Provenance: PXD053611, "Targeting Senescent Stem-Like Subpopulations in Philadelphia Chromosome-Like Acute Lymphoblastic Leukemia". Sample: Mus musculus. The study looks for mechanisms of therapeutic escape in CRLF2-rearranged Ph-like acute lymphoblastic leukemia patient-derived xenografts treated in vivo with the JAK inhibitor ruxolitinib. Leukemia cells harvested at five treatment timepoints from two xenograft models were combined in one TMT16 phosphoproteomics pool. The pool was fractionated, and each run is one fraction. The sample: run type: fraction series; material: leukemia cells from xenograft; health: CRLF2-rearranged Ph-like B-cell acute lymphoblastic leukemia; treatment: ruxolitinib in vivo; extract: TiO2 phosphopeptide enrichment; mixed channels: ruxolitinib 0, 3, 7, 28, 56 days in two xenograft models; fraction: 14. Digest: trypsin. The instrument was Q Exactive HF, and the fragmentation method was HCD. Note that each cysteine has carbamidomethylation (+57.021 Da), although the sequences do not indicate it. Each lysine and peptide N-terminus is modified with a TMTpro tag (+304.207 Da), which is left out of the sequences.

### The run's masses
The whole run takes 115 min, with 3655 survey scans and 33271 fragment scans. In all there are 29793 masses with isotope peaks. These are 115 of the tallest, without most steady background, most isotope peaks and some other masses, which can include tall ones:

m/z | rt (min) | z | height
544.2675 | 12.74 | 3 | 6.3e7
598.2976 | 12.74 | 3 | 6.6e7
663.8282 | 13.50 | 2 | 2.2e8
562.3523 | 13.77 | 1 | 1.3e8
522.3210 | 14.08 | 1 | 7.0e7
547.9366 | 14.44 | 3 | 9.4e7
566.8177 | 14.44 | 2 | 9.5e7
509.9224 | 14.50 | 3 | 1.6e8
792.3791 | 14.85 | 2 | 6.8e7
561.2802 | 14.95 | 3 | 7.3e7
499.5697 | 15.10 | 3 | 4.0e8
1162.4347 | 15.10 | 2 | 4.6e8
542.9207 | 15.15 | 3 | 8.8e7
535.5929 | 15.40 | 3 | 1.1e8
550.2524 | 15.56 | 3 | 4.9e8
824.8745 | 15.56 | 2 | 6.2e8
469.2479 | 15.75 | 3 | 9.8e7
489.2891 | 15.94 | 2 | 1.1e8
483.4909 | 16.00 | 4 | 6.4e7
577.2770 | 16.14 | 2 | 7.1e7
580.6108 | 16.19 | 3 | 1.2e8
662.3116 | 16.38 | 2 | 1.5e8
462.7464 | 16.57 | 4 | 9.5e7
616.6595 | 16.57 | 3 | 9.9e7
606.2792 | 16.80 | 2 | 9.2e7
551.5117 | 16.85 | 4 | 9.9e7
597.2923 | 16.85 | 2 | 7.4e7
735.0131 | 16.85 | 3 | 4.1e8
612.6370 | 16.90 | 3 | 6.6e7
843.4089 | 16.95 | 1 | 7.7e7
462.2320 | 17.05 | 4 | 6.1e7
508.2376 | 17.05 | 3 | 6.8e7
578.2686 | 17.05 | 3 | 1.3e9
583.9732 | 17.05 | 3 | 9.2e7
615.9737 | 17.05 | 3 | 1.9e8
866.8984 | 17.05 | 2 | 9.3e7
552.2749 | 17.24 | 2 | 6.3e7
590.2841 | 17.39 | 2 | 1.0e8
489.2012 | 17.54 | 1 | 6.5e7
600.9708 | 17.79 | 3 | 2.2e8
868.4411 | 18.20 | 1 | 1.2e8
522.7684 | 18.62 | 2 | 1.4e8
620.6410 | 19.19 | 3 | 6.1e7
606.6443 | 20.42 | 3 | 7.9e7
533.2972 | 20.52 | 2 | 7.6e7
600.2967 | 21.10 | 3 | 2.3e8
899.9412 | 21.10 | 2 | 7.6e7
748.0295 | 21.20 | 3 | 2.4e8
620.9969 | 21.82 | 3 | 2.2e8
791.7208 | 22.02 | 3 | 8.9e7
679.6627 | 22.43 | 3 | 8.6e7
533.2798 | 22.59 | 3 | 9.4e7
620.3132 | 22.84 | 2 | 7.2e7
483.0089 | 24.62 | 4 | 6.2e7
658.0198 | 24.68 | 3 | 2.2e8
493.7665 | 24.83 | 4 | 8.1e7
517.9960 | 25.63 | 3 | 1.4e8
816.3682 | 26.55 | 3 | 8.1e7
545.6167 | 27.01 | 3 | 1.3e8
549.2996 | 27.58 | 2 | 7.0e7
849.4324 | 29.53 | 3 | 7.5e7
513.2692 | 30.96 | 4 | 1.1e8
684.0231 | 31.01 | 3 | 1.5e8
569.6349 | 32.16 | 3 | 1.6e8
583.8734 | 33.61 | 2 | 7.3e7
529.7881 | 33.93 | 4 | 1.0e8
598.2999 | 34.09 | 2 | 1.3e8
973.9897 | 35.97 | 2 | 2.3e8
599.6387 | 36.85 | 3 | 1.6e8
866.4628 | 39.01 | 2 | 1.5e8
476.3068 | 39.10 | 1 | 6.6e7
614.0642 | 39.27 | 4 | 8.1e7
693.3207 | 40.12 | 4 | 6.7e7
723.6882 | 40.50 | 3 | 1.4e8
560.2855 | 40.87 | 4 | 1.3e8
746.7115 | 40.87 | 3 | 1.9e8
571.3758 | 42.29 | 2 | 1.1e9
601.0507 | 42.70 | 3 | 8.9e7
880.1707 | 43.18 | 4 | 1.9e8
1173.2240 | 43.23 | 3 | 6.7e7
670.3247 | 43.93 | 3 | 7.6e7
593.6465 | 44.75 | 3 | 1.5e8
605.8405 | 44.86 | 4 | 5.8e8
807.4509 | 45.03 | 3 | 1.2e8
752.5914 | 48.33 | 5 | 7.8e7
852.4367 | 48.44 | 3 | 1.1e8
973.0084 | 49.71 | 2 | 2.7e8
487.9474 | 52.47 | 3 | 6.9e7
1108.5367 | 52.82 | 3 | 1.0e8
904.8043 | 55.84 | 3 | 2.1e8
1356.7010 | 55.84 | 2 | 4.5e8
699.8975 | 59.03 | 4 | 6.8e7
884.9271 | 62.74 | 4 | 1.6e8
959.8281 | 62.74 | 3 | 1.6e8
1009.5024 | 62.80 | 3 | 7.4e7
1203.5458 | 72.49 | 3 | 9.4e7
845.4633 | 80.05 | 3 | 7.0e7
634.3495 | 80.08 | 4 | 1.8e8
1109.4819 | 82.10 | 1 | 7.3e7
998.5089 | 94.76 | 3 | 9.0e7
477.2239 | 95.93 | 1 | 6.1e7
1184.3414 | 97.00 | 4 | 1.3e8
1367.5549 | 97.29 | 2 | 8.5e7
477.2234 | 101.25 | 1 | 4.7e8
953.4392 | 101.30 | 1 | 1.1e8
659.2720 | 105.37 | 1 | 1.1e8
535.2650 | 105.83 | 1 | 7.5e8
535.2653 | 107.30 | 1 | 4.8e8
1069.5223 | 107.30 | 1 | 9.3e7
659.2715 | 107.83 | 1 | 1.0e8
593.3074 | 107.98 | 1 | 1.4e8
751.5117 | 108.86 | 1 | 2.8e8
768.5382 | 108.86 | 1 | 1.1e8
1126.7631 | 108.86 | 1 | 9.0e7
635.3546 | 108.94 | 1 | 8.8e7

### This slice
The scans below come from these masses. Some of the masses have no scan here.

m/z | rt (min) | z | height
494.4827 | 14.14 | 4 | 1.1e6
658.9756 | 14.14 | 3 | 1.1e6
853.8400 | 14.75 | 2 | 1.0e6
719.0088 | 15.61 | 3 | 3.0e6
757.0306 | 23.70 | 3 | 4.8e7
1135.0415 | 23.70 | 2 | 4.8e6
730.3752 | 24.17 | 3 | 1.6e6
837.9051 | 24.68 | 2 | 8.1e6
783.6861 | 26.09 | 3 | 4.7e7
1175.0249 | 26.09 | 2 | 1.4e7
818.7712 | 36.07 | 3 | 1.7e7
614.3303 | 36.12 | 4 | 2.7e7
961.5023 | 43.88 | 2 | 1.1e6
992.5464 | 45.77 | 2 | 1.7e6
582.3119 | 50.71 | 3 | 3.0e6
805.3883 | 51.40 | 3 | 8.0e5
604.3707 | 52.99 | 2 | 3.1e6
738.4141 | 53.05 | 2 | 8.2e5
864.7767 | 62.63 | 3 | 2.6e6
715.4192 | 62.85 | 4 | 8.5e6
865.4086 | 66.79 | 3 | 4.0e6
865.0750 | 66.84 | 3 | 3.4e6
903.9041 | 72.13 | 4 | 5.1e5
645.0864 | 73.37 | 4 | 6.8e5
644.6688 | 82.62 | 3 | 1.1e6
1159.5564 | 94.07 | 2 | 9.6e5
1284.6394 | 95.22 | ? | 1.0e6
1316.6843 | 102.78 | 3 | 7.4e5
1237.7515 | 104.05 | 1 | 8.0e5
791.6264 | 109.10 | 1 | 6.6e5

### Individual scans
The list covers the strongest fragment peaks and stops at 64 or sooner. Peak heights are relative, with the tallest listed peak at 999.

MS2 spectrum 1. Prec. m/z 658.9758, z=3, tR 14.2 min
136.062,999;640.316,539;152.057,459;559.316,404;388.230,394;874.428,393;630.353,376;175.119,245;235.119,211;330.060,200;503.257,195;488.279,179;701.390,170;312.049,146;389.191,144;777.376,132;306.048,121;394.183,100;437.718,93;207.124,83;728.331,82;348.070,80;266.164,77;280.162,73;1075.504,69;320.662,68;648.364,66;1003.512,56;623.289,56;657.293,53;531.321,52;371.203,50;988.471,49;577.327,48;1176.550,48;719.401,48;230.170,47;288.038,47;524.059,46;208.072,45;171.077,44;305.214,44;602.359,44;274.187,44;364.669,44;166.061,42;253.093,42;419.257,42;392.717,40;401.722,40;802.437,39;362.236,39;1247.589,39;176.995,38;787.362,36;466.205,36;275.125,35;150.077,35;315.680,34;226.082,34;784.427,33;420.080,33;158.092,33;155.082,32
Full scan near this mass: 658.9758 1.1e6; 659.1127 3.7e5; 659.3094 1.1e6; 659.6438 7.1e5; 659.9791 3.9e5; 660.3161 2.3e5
Shortlist: {"GGS(+79.97)AAATSNPHHDNVR": "secure, 99%"}
Explained peaks: 158.092 y(1)-NH3 | 175.119 y(1) | 207.124 int. PH-CO | 235.119 int. PH | 253.093 int. HD | 274.187 y(2) | 275.125 int. HH | 305.214 cleaved tag | 320.662 y(5) 2+ | 362.236 b(1) | 371.203 y(3)-NH3 | 388.230 y(3) | 389.191 y(6) 2+ | 419.257 b(2) | 437.718 y(7) 2+ | 466.205 int. HDNV | 488.279 b(3)-H3PO4 | 503.257 y(4) | 559.316 b(4)-H3PO4 | 623.289 y(5)-NH3 | 630.353 b(5)-H3PO4 | 640.316 y(5) | 657.293 b(4) | 701.390 b(6)-H3PO4 | 728.331 b(5) | 777.376 y(6) | 802.437 b(7)-H3PO4 | 874.428 y(7) | 988.471 y(8) | 1003.512 b(9)-H3PO4 | 1075.504 y(9) | 1176.550 y(10) | 1247.589 y(11)

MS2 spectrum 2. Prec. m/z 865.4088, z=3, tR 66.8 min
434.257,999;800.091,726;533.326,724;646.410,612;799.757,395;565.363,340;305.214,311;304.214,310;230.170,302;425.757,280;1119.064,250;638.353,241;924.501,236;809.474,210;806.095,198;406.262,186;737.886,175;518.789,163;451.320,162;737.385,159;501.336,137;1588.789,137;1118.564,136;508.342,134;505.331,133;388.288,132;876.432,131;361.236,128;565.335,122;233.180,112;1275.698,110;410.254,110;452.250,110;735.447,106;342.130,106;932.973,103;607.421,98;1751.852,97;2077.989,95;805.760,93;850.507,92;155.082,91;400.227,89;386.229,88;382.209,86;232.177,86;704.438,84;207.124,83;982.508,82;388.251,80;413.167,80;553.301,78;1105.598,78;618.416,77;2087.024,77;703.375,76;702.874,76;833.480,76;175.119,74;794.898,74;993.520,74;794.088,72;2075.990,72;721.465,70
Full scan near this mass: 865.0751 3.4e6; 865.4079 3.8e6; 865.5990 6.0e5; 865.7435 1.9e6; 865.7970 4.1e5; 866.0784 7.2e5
Shortlist: {"EVLYDS(+79.97)EGLS(+79.97)ADERGGK as its M+1 isotope": "secure, 99%"}
Explained peaks: 305.214 cleaved tag | 361.236 y(4) 2+ | 406.262 a(1) | 425.757 y(5) 2+ | 434.257 b(1) | 451.320 y(1) | 505.331 a(2) | 508.342 y(2) | 518.789 y(7) 2+ | 533.326 b(2) | 553.301 y(8)-H3PO4 2+ | 565.363 y(3) | 618.416 a(3) | 638.353 y(10)-H3PO4 2+ | 646.410 b(3) | 702.874 y(11)-H3PO4 2+ | 703.375 y(11)-H3PO4 2+ isotope | 704.438 y(4)-NH3 | 721.465 y(4) | 809.474 b(4) | 833.480 y(5)-NH3 | 850.507 y(5) | 924.501 b(5) | 993.520 b(6)-H3PO4 | 1105.598 y(8)-H3PO4 | 1275.698 y(10)-H3PO4

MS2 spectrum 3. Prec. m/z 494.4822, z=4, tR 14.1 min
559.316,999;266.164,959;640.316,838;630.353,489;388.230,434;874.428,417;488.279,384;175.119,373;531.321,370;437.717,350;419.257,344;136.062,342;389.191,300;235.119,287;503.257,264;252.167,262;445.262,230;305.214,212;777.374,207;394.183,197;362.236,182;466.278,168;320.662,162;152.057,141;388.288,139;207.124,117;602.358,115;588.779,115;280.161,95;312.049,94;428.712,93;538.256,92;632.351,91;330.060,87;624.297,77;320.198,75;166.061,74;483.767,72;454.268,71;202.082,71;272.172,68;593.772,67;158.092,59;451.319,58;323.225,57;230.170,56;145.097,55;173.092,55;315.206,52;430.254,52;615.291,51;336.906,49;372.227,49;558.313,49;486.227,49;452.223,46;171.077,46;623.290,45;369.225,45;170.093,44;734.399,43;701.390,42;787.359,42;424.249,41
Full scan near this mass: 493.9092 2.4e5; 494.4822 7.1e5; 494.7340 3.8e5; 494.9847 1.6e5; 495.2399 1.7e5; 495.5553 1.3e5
The same neutral mass as scan 1, at another charge and at about the same time. The peaks in common include that scan's y(3), y(4), y(5), y(5) 2+, y(6), y(6) 2+, y(7) and y(7) 2+.
Shortlist: {"GGS(+79.97)AAATSNPHHDNVR": "secure, 99%"}
Explained peaks: 145.097 int. AT-CO | 158.092 y(1)-NH3 | 173.092 int. AT | 175.119 y(1) | 202.082 int. SN | 207.124 int. PH-CO | 235.119 int. PH | 305.214 cleaved tag | 320.662 y(5) 2+ | 362.236 b(1) | 388.230 y(3) | 389.191 y(6) 2+ | 419.257 b(2) | 428.712 y(7)-H2O 2+ | 437.717 y(7) 2+ | 486.227 y(4)-NH3 | 488.279 b(3)-H3PO4 | 503.257 y(4) | 538.256 y(9) 2+ | 559.316 b(4)-H3PO4 | 588.779 y(10) 2+ | 615.291 y(11)-H2O 2+ | 623.290 y(5)-NH3 | 624.297 y(11) 2+ | 630.353 b(5)-H3PO4 | 640.316 y(5) | 701.390 b(6)-H3PO4 | 777.374 y(6) | 874.428 y(7)

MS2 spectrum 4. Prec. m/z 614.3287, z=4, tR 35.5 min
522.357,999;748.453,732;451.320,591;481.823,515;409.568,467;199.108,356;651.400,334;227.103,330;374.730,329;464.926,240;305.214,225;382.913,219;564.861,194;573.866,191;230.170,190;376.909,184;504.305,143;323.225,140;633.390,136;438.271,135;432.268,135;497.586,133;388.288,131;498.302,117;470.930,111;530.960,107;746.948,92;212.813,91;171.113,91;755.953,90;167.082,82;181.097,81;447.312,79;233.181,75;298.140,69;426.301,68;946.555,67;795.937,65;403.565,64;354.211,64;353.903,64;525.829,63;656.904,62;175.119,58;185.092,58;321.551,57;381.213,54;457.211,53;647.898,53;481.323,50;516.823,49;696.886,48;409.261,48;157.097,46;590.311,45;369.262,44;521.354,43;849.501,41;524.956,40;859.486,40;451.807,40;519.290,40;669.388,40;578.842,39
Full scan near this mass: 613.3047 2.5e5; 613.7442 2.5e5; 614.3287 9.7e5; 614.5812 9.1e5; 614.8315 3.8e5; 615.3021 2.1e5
Shortlist: {"KRS(+79.97)PSPS(+79.97)PTPEAK": "probable, 85%", "KRSPS(+79.97)PS(+79.97)PTPEAK": "outside chance, 5%", "KRS(+79.97)PS(+79.97)PSPTPEAK": "outside chance, 5%"}
Too few site-determining ions to place the modification firmly.
Explained peaks (best match): 157.097 int. PS-CO | 167.082 int. PS-H2O | 171.113 int. PT-CO | 181.097 int. PT-H2O | 185.092 int. PS | 199.108 int. PT | 227.103 int. PE | 298.140 int. PEA | 305.214 cleaved tag | 354.211 b(3) 3+ | 369.262 b(1) 2+ | 374.730 y(4) 2+ | 447.312 b(2) 2+ | 451.320 y(1) | 481.823 b(3)-H3PO4 2+ | 522.357 y(2) | 573.866 b(5)-H3PO4 2+ | 633.390 y(3)-H2O | 651.400 y(3) | 748.453 y(4) | 849.501 y(5) | 946.555 y(6)

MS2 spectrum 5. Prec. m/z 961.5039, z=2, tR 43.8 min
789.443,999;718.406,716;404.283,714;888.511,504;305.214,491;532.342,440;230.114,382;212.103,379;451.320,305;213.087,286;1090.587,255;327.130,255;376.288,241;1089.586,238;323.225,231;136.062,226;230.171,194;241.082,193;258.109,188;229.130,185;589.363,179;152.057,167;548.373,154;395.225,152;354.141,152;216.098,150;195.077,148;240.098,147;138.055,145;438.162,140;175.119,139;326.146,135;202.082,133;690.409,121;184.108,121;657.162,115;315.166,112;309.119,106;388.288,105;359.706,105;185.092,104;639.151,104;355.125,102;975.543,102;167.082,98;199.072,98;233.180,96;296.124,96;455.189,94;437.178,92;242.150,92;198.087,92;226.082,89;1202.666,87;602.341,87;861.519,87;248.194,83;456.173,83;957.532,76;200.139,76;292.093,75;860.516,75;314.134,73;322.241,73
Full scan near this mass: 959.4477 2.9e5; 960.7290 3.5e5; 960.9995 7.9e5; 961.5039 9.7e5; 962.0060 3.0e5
Shortlist: {"VQGEAVSNIQENTQT": "probable, 90%"}
Explained peaks: 230.114 y(2)-H2O | 240.098 int. GEA-H2O | 258.109 int. GEA | 305.214 cleaved tag | 315.166 int. SNI | 376.288 a(1) | 404.283 b(1) | 532.342 b(2) | 589.363 b(3) | 690.409 a(4) | 718.406 b(4) | 789.443 b(5) | 860.516 a(6) | 888.511 b(6) | 957.532 b(7)-H2O | 975.543 b(7) | 1089.586 b(8) | 1090.587 b(8) isotope | 1202.666 b(9)

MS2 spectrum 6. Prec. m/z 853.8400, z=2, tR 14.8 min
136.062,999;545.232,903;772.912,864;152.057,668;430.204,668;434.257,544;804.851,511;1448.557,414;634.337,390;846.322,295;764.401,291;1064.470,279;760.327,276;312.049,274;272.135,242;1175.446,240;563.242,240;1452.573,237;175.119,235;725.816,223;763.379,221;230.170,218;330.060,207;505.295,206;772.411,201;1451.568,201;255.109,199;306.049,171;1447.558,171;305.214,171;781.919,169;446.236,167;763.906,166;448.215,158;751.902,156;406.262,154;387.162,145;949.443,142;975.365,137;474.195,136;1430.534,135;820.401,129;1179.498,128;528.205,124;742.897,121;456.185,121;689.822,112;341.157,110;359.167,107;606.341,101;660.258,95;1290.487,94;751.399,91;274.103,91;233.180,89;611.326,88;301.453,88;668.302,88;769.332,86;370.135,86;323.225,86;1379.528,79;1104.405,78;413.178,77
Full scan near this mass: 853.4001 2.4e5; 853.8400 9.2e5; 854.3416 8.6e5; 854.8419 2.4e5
Shortlist: none found

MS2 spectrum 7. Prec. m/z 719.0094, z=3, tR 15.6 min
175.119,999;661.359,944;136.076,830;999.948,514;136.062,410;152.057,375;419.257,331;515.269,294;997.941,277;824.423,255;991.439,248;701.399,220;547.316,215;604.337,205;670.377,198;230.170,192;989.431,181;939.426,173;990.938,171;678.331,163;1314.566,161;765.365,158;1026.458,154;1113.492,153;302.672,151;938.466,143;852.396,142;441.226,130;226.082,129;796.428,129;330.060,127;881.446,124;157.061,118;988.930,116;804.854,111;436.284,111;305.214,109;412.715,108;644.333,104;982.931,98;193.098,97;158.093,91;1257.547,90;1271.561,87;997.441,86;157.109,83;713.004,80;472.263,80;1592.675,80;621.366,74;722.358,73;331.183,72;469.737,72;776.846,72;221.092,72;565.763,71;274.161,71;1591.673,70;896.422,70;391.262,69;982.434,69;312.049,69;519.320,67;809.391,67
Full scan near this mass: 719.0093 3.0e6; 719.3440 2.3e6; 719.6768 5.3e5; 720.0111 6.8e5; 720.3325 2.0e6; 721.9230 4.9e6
Shortlist: {"NQGGYGGSSSSSSYGSGRR": "secure, 99%"}
Explained peaks: 136.076 Y immonium | 157.109 y(1)-H2O | 158.093 y(1)-NH3 | 175.119 y(1) | 193.098 int. GY-CO | 221.092 int. GY | 305.214 cleaved tag | 391.262 a(1) | 419.257 b(1) | 515.269 y(5)-NH3 | 519.320 a(2) | 547.316 b(2) | 565.763 y(11) 2+ | 604.337 b(3) | 644.333 b(4)-NH3 | 661.359 b(4) | 678.331 y(6)-NH3 | 713.004 p-H2O 3+ | 765.365 y(7)-NH3 | 796.428 a(5) | 804.854 y(17) 2+ | 824.423 b(5) | 852.396 y(8)-NH3 | 881.446 b(6) | 938.466 b(7) | 939.426 y(9)-NH3 | 982.434 b(18)-NH3 2+ | 982.931 b(18)-NH3 2+ isotope | 1026.458 y(10)-NH3 | 1113.492 y(11)-NH3 | 1257.547 y(13)-NH3 | 1314.566 y(14)-NH3 | 1591.673 y(17)-NH3 | 1592.675 y(17)-NH3 isotope

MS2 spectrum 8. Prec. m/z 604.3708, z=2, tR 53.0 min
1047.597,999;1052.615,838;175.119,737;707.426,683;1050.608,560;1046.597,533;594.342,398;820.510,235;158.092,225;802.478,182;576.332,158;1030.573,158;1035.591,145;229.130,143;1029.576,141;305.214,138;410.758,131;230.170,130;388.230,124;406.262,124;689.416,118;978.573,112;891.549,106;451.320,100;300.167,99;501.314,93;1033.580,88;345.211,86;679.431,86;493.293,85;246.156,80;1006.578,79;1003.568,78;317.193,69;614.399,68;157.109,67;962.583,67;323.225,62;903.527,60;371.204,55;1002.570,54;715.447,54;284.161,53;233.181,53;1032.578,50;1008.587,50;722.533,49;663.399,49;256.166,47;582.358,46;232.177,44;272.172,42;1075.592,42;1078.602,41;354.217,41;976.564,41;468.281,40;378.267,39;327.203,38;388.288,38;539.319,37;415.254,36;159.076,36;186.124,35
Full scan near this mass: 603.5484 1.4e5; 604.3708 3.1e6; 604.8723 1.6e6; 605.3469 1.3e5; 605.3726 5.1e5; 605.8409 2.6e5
Shortlist: {"TSTILAAAR": "secure, 99%"}
Explained peaks: 157.109 y(1)-H2O | 158.092 y(1)-NH3 | 175.119 y(1) | 229.130 y(2)-NH3 | 246.156 y(2) | 256.166 int. LAA | 300.167 y(3)-NH3 | 305.214 cleaved tag | 317.193 y(3) | 327.203 int. LAAA | 371.204 y(4)-NH3 | 378.267 a(1) | 388.230 y(4) | 406.262 b(1) | 415.254 int. STIL | 493.293 b(2) | 501.314 y(5) | 576.332 b(3)-H2O | 594.342 b(3) | 614.399 y(6) | 679.431 a(4) | 689.416 b(4)-H2O | 707.426 b(4) | 715.447 y(7) | 802.478 y(8) | 820.510 b(5) | 891.549 b(6) | 962.583 b(7)

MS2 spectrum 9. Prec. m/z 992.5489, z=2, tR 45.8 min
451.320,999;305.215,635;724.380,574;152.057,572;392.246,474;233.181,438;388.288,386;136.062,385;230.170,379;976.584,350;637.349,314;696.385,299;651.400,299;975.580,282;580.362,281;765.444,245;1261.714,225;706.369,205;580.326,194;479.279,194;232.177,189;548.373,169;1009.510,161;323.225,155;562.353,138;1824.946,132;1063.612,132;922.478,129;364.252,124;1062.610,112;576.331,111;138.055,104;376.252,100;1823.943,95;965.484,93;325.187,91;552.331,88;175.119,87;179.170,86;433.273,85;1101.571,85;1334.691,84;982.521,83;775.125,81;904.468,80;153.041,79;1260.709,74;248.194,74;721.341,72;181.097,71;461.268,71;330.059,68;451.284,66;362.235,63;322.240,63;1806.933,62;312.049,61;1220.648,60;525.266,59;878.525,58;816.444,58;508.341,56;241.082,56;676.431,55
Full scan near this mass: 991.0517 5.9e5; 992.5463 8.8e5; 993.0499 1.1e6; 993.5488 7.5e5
Shortlist: {"SSTGSPTSPINAEK": "secure, 99%"}
Explained peaks: 305.215 cleaved tag | 325.187 int. PIN | 364.252 a(1) | 392.246 b(1) | 451.284 a(2) | 451.320 y(1) | 461.268 b(2)-H2O | 479.279 b(2) | 525.266 int. PINAE | 552.331 a(3) | 562.353 y(2)-H2O | 580.326 b(3) | 580.362 y(2) | 637.349 b(4) | 651.400 y(3) | 696.385 a(5) | 706.369 b(5)-H2O | 724.380 b(5) | 765.444 y(4) | 878.525 y(5) | 904.468 b(7)-H2O | 922.478 b(7) | 975.580 y(6) | 1009.510 b(8) | 1062.610 y(7) | 1063.612 y(7) isotope | 1260.709 y(9)

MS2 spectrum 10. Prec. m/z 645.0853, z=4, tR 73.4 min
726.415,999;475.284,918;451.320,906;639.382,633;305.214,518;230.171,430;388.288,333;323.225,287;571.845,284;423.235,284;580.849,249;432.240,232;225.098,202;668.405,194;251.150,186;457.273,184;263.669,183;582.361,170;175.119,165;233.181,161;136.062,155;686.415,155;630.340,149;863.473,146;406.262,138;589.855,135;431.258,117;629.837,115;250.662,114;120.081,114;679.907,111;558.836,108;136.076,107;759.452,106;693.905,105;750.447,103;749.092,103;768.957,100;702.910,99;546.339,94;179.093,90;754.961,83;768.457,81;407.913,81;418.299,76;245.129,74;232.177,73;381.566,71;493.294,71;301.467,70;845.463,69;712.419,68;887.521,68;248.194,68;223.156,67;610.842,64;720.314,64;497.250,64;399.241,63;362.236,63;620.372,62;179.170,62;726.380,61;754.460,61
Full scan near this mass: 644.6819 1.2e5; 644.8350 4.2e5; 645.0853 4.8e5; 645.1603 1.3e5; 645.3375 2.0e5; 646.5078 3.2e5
Shortlist: {"TS(+79.97)PSKS(+79.97)PFLHSGMK as its M+1 isotope": "uncertain, 50%", "TSPS(+79.97)KS(+79.97)PFLHSGMK as its M+1 isotope": "uncertain, 45%"}
Too few site-determining ions to place the modification firmly.
Explained peaks (best match): 120.081 F immonium | 223.156 int. LH-CO | 225.098 int. HS | 245.129 int. PF | 251.150 int. LH | 305.214 cleaved tag | 406.262 b(1) | 423.235 y(5)-H2O 2+ | 432.240 y(5) 2+ | 451.320 y(1) | 475.284 b(2)-H3PO4 | 546.339 b(5)-H3PO4 2+ | 582.361 y(2) | 610.842 y(8) 2+ | 629.837 b(6)-H3PO4 2+ | 630.340 b(6)-H3PO4 2+ isotope | 639.382 y(3) | 726.415 y(4) | 845.463 y(5)-H2O | 863.473 y(5)

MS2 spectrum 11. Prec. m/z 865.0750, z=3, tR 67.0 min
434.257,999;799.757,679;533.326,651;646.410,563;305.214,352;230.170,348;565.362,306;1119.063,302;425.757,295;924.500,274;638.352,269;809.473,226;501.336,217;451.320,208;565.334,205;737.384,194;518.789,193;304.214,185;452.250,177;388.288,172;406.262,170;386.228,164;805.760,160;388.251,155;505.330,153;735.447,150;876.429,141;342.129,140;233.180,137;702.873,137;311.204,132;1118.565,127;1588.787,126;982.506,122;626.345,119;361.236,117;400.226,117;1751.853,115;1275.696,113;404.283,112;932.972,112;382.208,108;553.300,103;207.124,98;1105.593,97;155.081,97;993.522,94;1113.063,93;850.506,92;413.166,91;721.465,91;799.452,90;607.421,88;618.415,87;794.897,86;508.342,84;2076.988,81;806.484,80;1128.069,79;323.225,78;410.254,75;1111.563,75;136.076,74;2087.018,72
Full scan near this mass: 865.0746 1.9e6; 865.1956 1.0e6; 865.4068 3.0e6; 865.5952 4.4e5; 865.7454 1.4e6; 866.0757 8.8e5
Shortlist: {"EVLYDS(+79.97)EGLS(+79.97)ADERGGK": "secure, 99%"}
Explained peaks: 136.076 Y immonium | 305.214 cleaved tag | 361.236 y(4) 2+ | 406.262 a(1) | 425.757 y(5) 2+ | 434.257 b(1) | 451.320 y(1) | 505.330 a(2) | 508.342 y(2) | 518.789 y(7) 2+ | 533.326 b(2) | 553.300 y(8)-H3PO4 2+ | 565.362 y(3) | 618.415 a(3) | 638.352 y(10)-H3PO4 2+ | 646.410 b(3) | 702.873 y(11)-H3PO4 2+ | 721.465 y(4) | 809.473 b(4) | 850.506 y(5) | 924.500 b(5) | 993.522 b(6)-H3PO4 | 1105.593 y(8)-H3PO4 | 1275.696 y(10)-H3PO4

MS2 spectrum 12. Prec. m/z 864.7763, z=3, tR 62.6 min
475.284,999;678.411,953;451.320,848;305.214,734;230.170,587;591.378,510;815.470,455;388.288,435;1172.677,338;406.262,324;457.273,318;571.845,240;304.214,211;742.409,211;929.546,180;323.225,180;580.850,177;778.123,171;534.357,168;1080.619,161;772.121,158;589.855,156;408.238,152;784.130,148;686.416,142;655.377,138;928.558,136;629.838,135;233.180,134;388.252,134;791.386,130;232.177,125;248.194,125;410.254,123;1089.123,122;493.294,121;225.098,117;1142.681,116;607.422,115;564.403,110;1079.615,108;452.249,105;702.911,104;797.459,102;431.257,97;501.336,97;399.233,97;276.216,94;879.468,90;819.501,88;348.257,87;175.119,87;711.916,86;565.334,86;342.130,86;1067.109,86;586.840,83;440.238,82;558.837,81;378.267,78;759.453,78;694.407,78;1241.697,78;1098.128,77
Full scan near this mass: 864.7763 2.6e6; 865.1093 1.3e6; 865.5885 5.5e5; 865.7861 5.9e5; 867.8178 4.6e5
Shortlist: {"TSPS(+79.97)KS(+79.97)PFLHSGM(+15.99)K": "uncertain, 55%", "TS(+79.97)PSKS(+79.97)PFLHSGM(+15.99)K": "outside chance, 25%", "TS(+79.97)PS(+79.97)KSPFLHSGM(+15.99)K": "outside chance, 20%"}
Too few site-determining ions to place the modification firmly.
Explained peaks (best match): 305.214 cleaved tag | 378.267 a(1) | 406.262 b(1) | 408.238 y(5)-CH4SO 2+ | 440.238 y(5) 2+ | 451.320 y(1) | 475.284 b(2)-H2O | 493.294 b(2) | 534.357 y(2)-CH4SO | 591.378 y(3)-CH4SO | 629.838 b(6)-H3PO4 2+ | 655.377 y(3) | 678.411 y(4)-CH4SO | 742.409 y(4) | 815.470 y(5)-CH4SO | 879.468 y(5) | 928.558 y(6)-CH4SO | 1172.677 y(8)-CH4SO

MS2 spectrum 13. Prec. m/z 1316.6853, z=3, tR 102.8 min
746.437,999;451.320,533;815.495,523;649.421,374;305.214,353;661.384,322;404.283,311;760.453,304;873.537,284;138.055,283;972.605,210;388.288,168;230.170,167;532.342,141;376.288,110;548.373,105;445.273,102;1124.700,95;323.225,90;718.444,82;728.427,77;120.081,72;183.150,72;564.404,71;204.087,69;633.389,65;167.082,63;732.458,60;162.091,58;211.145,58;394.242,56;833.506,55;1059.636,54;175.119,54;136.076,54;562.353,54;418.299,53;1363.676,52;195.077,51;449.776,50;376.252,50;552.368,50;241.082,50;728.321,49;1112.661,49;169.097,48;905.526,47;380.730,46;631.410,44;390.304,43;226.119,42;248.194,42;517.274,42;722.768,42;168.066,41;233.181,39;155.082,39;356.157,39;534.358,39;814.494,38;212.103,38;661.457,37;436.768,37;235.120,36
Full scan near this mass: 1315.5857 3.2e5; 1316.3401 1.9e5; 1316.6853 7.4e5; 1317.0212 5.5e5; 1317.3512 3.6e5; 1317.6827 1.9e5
Shortlist: {"VQEVLVSAEEETEHPGNSATEALPLVPS(+79.97)PTK as its M+1 isotope": "probable, 90%"}
Explained peaks: 155.082 int. PG | 183.150 int. LP-CO | 211.145 int. LP | 235.120 int. HP | 305.214 cleaved tag | 356.157 int. PGNS | 376.288 a(1) | 404.283 b(1) | 451.320 y(1) | 532.342 b(2) | 534.358 y(2)-H2O | 552.368 y(2) | 631.410 y(3)-H2O | 633.389 a(3) | 649.421 y(3) | 661.384 b(3) | 718.444 y(4)-H3PO4 | 732.458 a(4) | 760.453 b(4) | 815.495 y(5)-H3PO4 | 873.537 b(5) | 972.605 b(6) | 1059.636 b(7) | 1112.661 b(8)-H2O | 1124.700 y(8)-H3PO4

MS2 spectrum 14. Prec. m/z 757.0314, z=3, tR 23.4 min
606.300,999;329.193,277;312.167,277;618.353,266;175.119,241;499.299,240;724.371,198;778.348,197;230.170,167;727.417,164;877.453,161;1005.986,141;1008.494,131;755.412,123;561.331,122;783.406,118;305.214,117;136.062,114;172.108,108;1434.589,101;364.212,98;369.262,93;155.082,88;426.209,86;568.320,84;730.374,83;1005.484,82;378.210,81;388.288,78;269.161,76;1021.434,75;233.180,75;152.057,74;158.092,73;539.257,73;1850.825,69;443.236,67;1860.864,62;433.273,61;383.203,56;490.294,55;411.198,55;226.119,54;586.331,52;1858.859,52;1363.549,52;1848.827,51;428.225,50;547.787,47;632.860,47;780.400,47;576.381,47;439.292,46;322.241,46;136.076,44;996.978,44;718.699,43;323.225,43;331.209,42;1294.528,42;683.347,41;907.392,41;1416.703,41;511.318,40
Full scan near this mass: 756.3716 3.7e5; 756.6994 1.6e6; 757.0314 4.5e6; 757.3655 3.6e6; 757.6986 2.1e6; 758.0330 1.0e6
Shortlist: {"KAS(+79.97)GSENEGDYNPGR": "secure, 98%"}
Explained peaks: 136.076 Y immonium | 155.082 int. PG | 158.092 y(1)-NH3 | 175.119 y(1) | 305.214 cleaved tag | 312.167 y(3)-NH3 | 329.193 y(3) | 369.262 b(1) 2+ | 426.209 y(4)-NH3 | 439.292 b(3)-H3PO4 2+ | 443.236 y(4) | 511.318 b(5)-H3PO4 2+ | 606.300 y(5) | 632.860 b(7)-H3PO4 2+ | 724.371 p-H3PO4 3+ | 778.348 y(7) | 783.406 b(10)-H3PO4 2+ | 907.392 y(8) | 1021.434 y(9) | 1294.528 y(12) | 1363.549 y(13)-H3PO4 | 1434.589 y(14)-H3PO4

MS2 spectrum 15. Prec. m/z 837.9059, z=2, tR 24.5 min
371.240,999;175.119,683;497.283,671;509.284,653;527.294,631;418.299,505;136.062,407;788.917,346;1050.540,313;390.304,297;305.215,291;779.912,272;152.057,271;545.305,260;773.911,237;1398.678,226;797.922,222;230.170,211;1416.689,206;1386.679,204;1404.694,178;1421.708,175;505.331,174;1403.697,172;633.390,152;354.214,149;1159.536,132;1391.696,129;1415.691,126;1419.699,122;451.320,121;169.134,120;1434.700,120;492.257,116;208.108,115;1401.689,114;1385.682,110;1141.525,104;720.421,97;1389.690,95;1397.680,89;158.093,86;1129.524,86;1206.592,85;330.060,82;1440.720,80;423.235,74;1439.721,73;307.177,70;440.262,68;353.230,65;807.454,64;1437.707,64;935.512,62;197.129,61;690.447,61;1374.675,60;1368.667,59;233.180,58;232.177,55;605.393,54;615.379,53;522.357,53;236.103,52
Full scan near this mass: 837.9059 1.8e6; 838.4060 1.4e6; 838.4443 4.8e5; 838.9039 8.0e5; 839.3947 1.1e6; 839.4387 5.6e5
Shortlist: {"LSQSSQDSS(+79.97)PVR": "secure, 98%"}
Explained peaks: 158.093 y(1)-NH3 | 169.134 int. PV-CO | 175.119 y(1) | 197.129 int. PV | 305.215 cleaved tag | 353.230 y(3)-H2O | 354.214 y(3)-NH3 | 371.240 y(3) | 390.304 a(1) | 418.299 b(1) | 440.262 y(4)-H3PO4 | 505.331 b(2) | 527.294 y(5)-H3PO4 | 605.393 a(3) | 615.379 b(3)-H2O | 633.390 b(3) | 720.421 b(4) | 788.917 p-H3PO4 2+ | 807.454 b(5) | 935.512 b(6) | 1050.540 b(7) | 1159.536 y(11)-H3PO4 | 1206.592 b(9)-H3PO4

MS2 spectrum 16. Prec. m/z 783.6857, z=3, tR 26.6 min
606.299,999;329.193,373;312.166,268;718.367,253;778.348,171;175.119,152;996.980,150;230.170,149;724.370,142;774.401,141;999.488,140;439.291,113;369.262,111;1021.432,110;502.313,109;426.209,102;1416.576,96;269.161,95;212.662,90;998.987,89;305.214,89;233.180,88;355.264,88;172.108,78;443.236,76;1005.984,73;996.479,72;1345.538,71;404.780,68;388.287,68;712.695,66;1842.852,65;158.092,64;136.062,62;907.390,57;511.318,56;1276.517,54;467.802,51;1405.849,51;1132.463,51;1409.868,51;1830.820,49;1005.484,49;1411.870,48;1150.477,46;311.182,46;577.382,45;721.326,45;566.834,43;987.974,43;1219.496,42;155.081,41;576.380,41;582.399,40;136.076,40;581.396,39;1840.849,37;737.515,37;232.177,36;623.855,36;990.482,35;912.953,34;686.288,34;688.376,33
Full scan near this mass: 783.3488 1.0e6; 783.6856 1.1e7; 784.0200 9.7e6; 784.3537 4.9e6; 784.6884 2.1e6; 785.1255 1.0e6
Against scan 14, the neutral mass is about 79.96 Da heavier. The peaks in common include that scan's b(1) 2+, y(1), y(3), y(4), y(5), y(7), y(8) and y(9).
Shortlist: {"KAS(+79.97)GS(+79.97)ENEGDYNPGR": "secure, 99%"}
Explained peaks: 136.076 Y immonium | 155.081 int. PG | 158.092 y(1)-NH3 | 175.119 y(1) | 305.214 cleaved tag | 311.182 y(3)-H2O | 312.166 y(3)-NH3 | 329.193 y(3) | 369.262 b(1) 2+ | 404.780 b(2) 2+ | 426.209 y(4)-NH3 | 439.291 b(3)-H3PO4 2+ | 443.236 y(4) | 467.802 b(4)-H3PO4 2+ | 606.299 y(5) | 721.326 y(6) | 737.515 b(1) | 778.348 y(7) | 907.390 y(8) | 1021.432 y(9) | 1132.463 y(10)-H2O | 1150.477 y(10) | 1219.496 y(11)-H3PO4 | 1276.517 y(12)-H3PO4

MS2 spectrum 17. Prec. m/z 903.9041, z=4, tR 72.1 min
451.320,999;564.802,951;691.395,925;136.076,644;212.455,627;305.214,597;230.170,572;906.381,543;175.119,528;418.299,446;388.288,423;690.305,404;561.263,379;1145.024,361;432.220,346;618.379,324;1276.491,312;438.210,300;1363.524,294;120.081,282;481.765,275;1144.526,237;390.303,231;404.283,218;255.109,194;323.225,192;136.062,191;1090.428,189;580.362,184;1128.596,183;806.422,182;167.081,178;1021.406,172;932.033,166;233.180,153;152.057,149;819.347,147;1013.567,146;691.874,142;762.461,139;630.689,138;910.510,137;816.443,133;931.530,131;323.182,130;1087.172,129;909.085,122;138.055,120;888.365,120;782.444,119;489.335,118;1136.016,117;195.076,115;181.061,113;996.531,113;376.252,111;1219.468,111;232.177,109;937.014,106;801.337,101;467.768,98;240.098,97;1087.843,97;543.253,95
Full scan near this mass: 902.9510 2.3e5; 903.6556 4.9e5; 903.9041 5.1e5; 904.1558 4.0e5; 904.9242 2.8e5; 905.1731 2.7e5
Shortlist: {"LASDDRPS(+79.97)PPRGLVAAYSGES(+79.97)DSEEEQER as its M+1 isotope": "probable, 95%"}
Explained peaks: 136.076 Y immonium | 175.119 y(1) | 305.214 cleaved tag | 390.303 a(1) | 418.299 b(1) | 432.220 y(3) | 481.765 b(6) 2+ | 489.335 b(2) | 543.253 y(4)-H2O | 561.263 y(4) | 564.802 b(8)-H3PO4 2+ | 690.305 y(5) | 691.395 b(4) | 801.337 y(6)-H2O | 806.422 b(5) | 819.347 y(6) | 888.365 y(7)-H2O | 906.381 y(7) | 1021.406 y(8) | 1090.428 y(9)-H3PO4 | 1128.596 b(8)-H3PO4 | 1144.526 y(21)-H3PO4 2+ | 1145.024 y(21)-H3PO4 2+ isotope | 1219.468 y(10)-H3PO4 | 1276.491 y(11)-H3PO4 | 1363.524 y(12)-H3PO4

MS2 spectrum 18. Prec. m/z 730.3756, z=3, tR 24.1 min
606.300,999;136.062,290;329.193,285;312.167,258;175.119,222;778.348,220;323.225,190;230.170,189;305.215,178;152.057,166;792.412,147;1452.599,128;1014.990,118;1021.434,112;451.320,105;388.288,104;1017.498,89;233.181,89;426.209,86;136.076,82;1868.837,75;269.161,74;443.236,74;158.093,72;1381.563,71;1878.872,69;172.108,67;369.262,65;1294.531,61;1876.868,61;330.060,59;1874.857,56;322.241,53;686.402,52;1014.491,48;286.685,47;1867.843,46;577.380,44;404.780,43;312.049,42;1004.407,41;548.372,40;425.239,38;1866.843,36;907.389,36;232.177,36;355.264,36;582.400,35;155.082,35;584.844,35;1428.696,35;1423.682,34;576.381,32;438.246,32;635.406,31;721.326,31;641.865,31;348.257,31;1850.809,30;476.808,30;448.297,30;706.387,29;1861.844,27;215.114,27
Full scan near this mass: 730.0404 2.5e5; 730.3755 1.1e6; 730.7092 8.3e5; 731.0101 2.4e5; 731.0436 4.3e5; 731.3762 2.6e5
Compared with scan 14, the neutral mass is about 79.97 Da lighter. The peaks in common include that scan's y(1), y(3), y(4), y(5), y(7), y(8), y(9) and y(12).
Shortlist: {"KASGSENEGDYNPGR": "secure, 99%"}
Explained peaks: 136.076 Y immonium | 155.082 int. PG | 158.093 y(1)-NH3 | 175.119 y(1) | 215.114 y(2)-NH3 | 305.215 cleaved tag | 312.167 y(3)-NH3 | 329.193 y(3) | 369.262 b(1) 2+ | 404.780 b(2) 2+ | 426.209 y(4)-NH3 | 443.236 y(4) | 448.297 b(3) 2+ | 476.808 b(4) 2+ | 584.844 b(6) 2+ | 606.300 y(5) | 641.865 b(7) 2+ | 706.387 b(8) 2+ | 721.326 y(6) | 778.348 y(7) | 792.412 b(10) 2+ | 907.389 y(8) | 1004.407 y(9)-NH3 | 1021.434 y(9) | 1294.531 y(12) | 1381.563 y(13) | 1452.599 y(14)

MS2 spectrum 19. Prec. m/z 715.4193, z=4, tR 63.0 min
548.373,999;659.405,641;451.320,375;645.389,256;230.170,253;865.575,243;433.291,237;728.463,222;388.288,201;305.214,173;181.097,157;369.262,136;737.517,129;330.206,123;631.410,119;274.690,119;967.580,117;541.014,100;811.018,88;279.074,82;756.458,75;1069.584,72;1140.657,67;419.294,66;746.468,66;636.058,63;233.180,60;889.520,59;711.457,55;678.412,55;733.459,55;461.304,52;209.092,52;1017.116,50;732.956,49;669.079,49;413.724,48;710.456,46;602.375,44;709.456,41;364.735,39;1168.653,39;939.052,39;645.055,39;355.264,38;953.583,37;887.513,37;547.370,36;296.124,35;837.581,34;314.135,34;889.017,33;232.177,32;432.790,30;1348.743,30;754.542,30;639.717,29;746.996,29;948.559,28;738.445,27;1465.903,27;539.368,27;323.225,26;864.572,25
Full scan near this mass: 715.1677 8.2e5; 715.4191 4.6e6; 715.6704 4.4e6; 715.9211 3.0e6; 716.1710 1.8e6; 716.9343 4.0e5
Shortlist: {"KQPPKEPSEVPT(+79.97)PK": "secure, 99%"}
Explained peaks: 274.690 y(2) 2+ | 279.074 int. PT(+79.97) | 296.124 int. EPS-H2O | 305.214 cleaved tag | 314.135 int. EPS | 364.735 y(4)-H3PO4 2+ | 369.262 b(1) 2+ | 413.724 y(4) 2+ | 433.291 b(2) 2+ | 451.320 y(1) | 541.014 b(6) 3+ | 548.373 y(2) | 602.375 b(8) 3+ | 631.410 y(3)-H3PO4 | 645.389 b(9) 3+ | 659.405 int. PKE | 678.412 b(10) 3+ | 728.463 y(4)-H3PO4 | 737.517 b(1) | 756.458 int. PPKE | 811.018 b(6) 2+ | 837.581 a(2) | 865.575 b(2) | 948.559 y(12)-H3PO4 2+ | 967.580 b(9) 2+ | 1017.116 b(10) 2+ | 1140.657 y(8)-H3PO4

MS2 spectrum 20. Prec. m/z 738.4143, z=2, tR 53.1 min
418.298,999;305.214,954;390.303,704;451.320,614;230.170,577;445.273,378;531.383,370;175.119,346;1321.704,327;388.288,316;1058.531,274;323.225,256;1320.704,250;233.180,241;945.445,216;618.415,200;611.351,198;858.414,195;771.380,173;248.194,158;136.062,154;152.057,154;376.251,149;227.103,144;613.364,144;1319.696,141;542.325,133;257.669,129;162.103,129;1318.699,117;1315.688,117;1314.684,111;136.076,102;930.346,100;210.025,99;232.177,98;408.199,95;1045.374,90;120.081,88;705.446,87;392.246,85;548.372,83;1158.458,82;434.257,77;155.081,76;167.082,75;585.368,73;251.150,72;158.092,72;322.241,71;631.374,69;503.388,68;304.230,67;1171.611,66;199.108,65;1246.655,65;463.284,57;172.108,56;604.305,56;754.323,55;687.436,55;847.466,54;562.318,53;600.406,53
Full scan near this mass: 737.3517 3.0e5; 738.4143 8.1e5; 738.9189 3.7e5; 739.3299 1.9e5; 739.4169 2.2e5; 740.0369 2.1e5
Shortlist: {"LLSSCCK": "probable, 90%", "ILSSCCK": "outside chance, 10%"}
The sequence fits with Ile and with Leu.
Explained peaks (best match): 305.214 cleaved tag | 390.303 a(1) | 418.298 b(1) | 451.320 y(1) | 503.388 a(2) | 531.383 b(2) | 600.406 b(3)-H2O | 611.351 y(2) | 618.415 b(3) | 687.436 b(4)-H2O | 705.446 b(4) | 771.380 y(3) | 847.466 b(5)-H2O | 858.414 y(4) | 945.445 y(5) | 1058.531 y(6)

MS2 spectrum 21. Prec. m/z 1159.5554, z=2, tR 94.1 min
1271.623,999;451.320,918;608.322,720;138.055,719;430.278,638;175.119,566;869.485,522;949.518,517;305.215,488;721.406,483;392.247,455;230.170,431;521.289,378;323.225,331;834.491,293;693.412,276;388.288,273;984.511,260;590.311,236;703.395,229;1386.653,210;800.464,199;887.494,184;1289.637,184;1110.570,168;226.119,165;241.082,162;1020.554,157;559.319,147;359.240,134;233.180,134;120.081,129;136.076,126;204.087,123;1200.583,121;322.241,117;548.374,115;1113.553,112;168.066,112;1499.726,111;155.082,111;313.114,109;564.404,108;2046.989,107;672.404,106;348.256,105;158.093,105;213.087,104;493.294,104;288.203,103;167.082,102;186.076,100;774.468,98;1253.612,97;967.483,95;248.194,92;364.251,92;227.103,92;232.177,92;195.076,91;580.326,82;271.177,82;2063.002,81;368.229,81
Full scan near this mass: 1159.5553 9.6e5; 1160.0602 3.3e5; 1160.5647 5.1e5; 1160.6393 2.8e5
Shortlist: {"SESLIDASEDS(+79.97)QLEAAIR": "probable, 95%"}
Explained peaks: 158.093 y(1)-NH3 | 175.119 y(1) | 271.177 y(2)-NH3 | 288.203 y(2) | 305.215 cleaved tag | 359.240 y(3) | 364.251 a(1) | 392.247 b(1) | 430.278 y(4) | 493.294 a(2) | 521.289 b(2) | 559.319 y(5) | 580.326 a(3) | 590.311 b(3)-H2O | 608.322 b(3) | 672.404 y(6) | 693.412 a(4) | 703.395 b(4)-H2O | 721.406 b(4) | 800.464 y(7) | 834.491 b(5) | 869.485 y(8)-H3PO4 | 949.518 b(6) | 984.511 y(9)-H3PO4 | 1020.554 b(7) | 1110.570 p-H3PO4 2+ | 1113.553 y(10)-H3PO4 | 1200.583 y(11)-H3PO4 | 1271.623 y(12)-H3PO4 | 1386.653 y(13)-H3PO4 | 1499.726 y(14)-H3PO4

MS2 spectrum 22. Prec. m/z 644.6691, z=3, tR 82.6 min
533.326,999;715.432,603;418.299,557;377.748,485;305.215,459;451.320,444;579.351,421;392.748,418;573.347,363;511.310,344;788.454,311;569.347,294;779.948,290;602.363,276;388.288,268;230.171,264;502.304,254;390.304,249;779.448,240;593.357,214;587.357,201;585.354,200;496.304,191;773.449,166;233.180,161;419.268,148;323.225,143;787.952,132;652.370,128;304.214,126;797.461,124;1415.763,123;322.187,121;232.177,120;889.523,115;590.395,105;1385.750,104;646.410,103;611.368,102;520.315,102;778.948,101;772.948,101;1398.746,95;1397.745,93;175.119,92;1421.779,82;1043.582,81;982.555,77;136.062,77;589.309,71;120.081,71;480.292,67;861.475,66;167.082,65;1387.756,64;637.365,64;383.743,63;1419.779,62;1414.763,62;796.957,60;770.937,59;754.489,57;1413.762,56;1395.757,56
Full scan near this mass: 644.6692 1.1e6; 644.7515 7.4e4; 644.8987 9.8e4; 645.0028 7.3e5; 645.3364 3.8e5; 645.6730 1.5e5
Shortlist: {"IDIS(+79.97)PST(+79.97)FRK": "probable, 90%", "IDIS(+79.97)PS(+79.97)TFRK": "outside chance, 5%"}
Too few site-determining ions to place the modification firmly.
Explained peaks (best match): 120.081 F immonium | 304.214 y(2) 2+ | 305.215 cleaved tag | 377.748 y(3) 2+ | 390.304 a(1) | 418.299 b(1) | 419.268 y(4)-H3PO4 2+ | 451.320 y(1) | 511.310 y(6)-H3PO4 2+ | 533.326 b(2) | 590.395 y(2)-NH3 | 646.410 b(3) | 715.432 b(4)-H3PO4 | 754.489 y(3)

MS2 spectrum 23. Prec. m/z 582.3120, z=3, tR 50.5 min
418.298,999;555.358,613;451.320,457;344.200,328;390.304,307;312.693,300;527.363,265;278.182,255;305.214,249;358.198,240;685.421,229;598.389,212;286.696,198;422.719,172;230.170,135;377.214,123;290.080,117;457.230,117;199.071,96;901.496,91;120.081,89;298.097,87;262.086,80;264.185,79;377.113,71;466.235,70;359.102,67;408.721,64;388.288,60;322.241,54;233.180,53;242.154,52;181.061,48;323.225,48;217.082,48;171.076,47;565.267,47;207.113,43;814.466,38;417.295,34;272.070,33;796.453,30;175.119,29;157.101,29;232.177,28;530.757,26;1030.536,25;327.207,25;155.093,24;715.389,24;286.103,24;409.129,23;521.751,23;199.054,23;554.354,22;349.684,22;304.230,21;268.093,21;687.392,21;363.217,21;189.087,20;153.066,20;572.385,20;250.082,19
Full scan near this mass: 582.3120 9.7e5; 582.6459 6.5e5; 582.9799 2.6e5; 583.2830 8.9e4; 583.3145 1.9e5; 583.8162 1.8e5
Shortlist: {"LHCESESFK": "secure, 99%"}
Explained peaks: 120.081 F immonium | 189.087 int. ES-CO | 199.071 int. ES-H2O | 217.082 int. ES | 262.086 int. CE-CO | 272.070 int. CE-H2O | 278.182 b(2) 2+ | 290.080 int. CE | 298.097 int. HC | 305.214 cleaved tag | 358.198 b(3) 2+ | 359.102 int. CES-H2O | 377.113 int. CES | 390.304 a(1) | 418.298 b(1) | 422.719 b(4) 2+ | 451.320 y(1) | 457.230 b(5)-H2O 2+ | 466.235 b(5) 2+ | 521.751 b(6)-H2O 2+ | 527.363 a(2) | 530.757 b(6) 2+ | 555.358 b(2) | 565.267 b(7)-H2O 2+ | 598.389 y(2) | 685.421 y(3) | 687.392 a(3) | 715.389 b(3) | 796.453 y(4)-H2O | 814.466 y(4) | 901.496 y(5) | 1030.536 y(6)

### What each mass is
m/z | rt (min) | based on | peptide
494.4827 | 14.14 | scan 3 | GGS(+79.97)AAATSNPHHDNVR
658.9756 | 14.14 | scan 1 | GGS(+79.97)AAATSNPHHDNVR
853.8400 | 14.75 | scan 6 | unassigned
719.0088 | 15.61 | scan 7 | NQGGYGGSSSSSSYGSGRR
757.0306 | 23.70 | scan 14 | KAS(+79.97)GSENEGDYNPGR
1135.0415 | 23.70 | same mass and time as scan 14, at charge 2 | KAS(+79.97)GSENEGDYNPGR
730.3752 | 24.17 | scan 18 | KASGSENEGDYNPGR
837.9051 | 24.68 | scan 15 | LSQSSQDSS(+79.97)PVR
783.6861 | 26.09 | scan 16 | KAS(+79.97)GS(+79.97)ENEGDYNPGR
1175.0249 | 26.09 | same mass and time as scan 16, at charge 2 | KAS(+79.97)GS(+79.97)ENEGDYNPGR
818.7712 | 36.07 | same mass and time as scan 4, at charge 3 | KRS(+79.97)PSPS(+79.97)PTPEAK (site uncertain)
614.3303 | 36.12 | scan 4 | KRS(+79.97)PSPS(+79.97)PTPEAK (site uncertain)
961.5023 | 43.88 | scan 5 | VQGEAVSNIQENTQT
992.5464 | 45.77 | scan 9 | SSTGSPTSPINAEK
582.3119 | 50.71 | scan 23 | LHCESESFK
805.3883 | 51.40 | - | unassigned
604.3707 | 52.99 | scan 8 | TSTILAAAR
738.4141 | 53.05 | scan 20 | LLSSCCK
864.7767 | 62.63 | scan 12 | TSPS(+79.97)KS(+79.97)PFLHSGM(+15.99)K (site uncertain)
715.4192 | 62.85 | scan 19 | KQPPKEPSEVPT(+79.97)PK
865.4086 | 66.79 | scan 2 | EVLYDS(+79.97)EGLS(+79.97)ADERGGK as its M+1 isotope
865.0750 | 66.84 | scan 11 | EVLYDS(+79.97)EGLS(+79.97)ADERGGK
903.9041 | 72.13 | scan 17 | LASDDRPS(+79.97)PPRGLVAAYSGES(+79.97)DSEEEQER as its M+1 isotope
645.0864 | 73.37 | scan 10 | TS(+79.97)PSKS(+79.97)PFLHSGMK as its M+1 isotope (site uncertain)
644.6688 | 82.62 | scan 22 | IDIS(+79.97)PST(+79.97)FRK (site uncertain)
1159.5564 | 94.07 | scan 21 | SESLIDASEDS(+79.97)QLEAAIR
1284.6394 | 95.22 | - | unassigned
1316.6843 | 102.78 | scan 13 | VQEVLVSAEEETEHPGNSATEALPLVPS(+79.97)PTK as its M+1 isotope
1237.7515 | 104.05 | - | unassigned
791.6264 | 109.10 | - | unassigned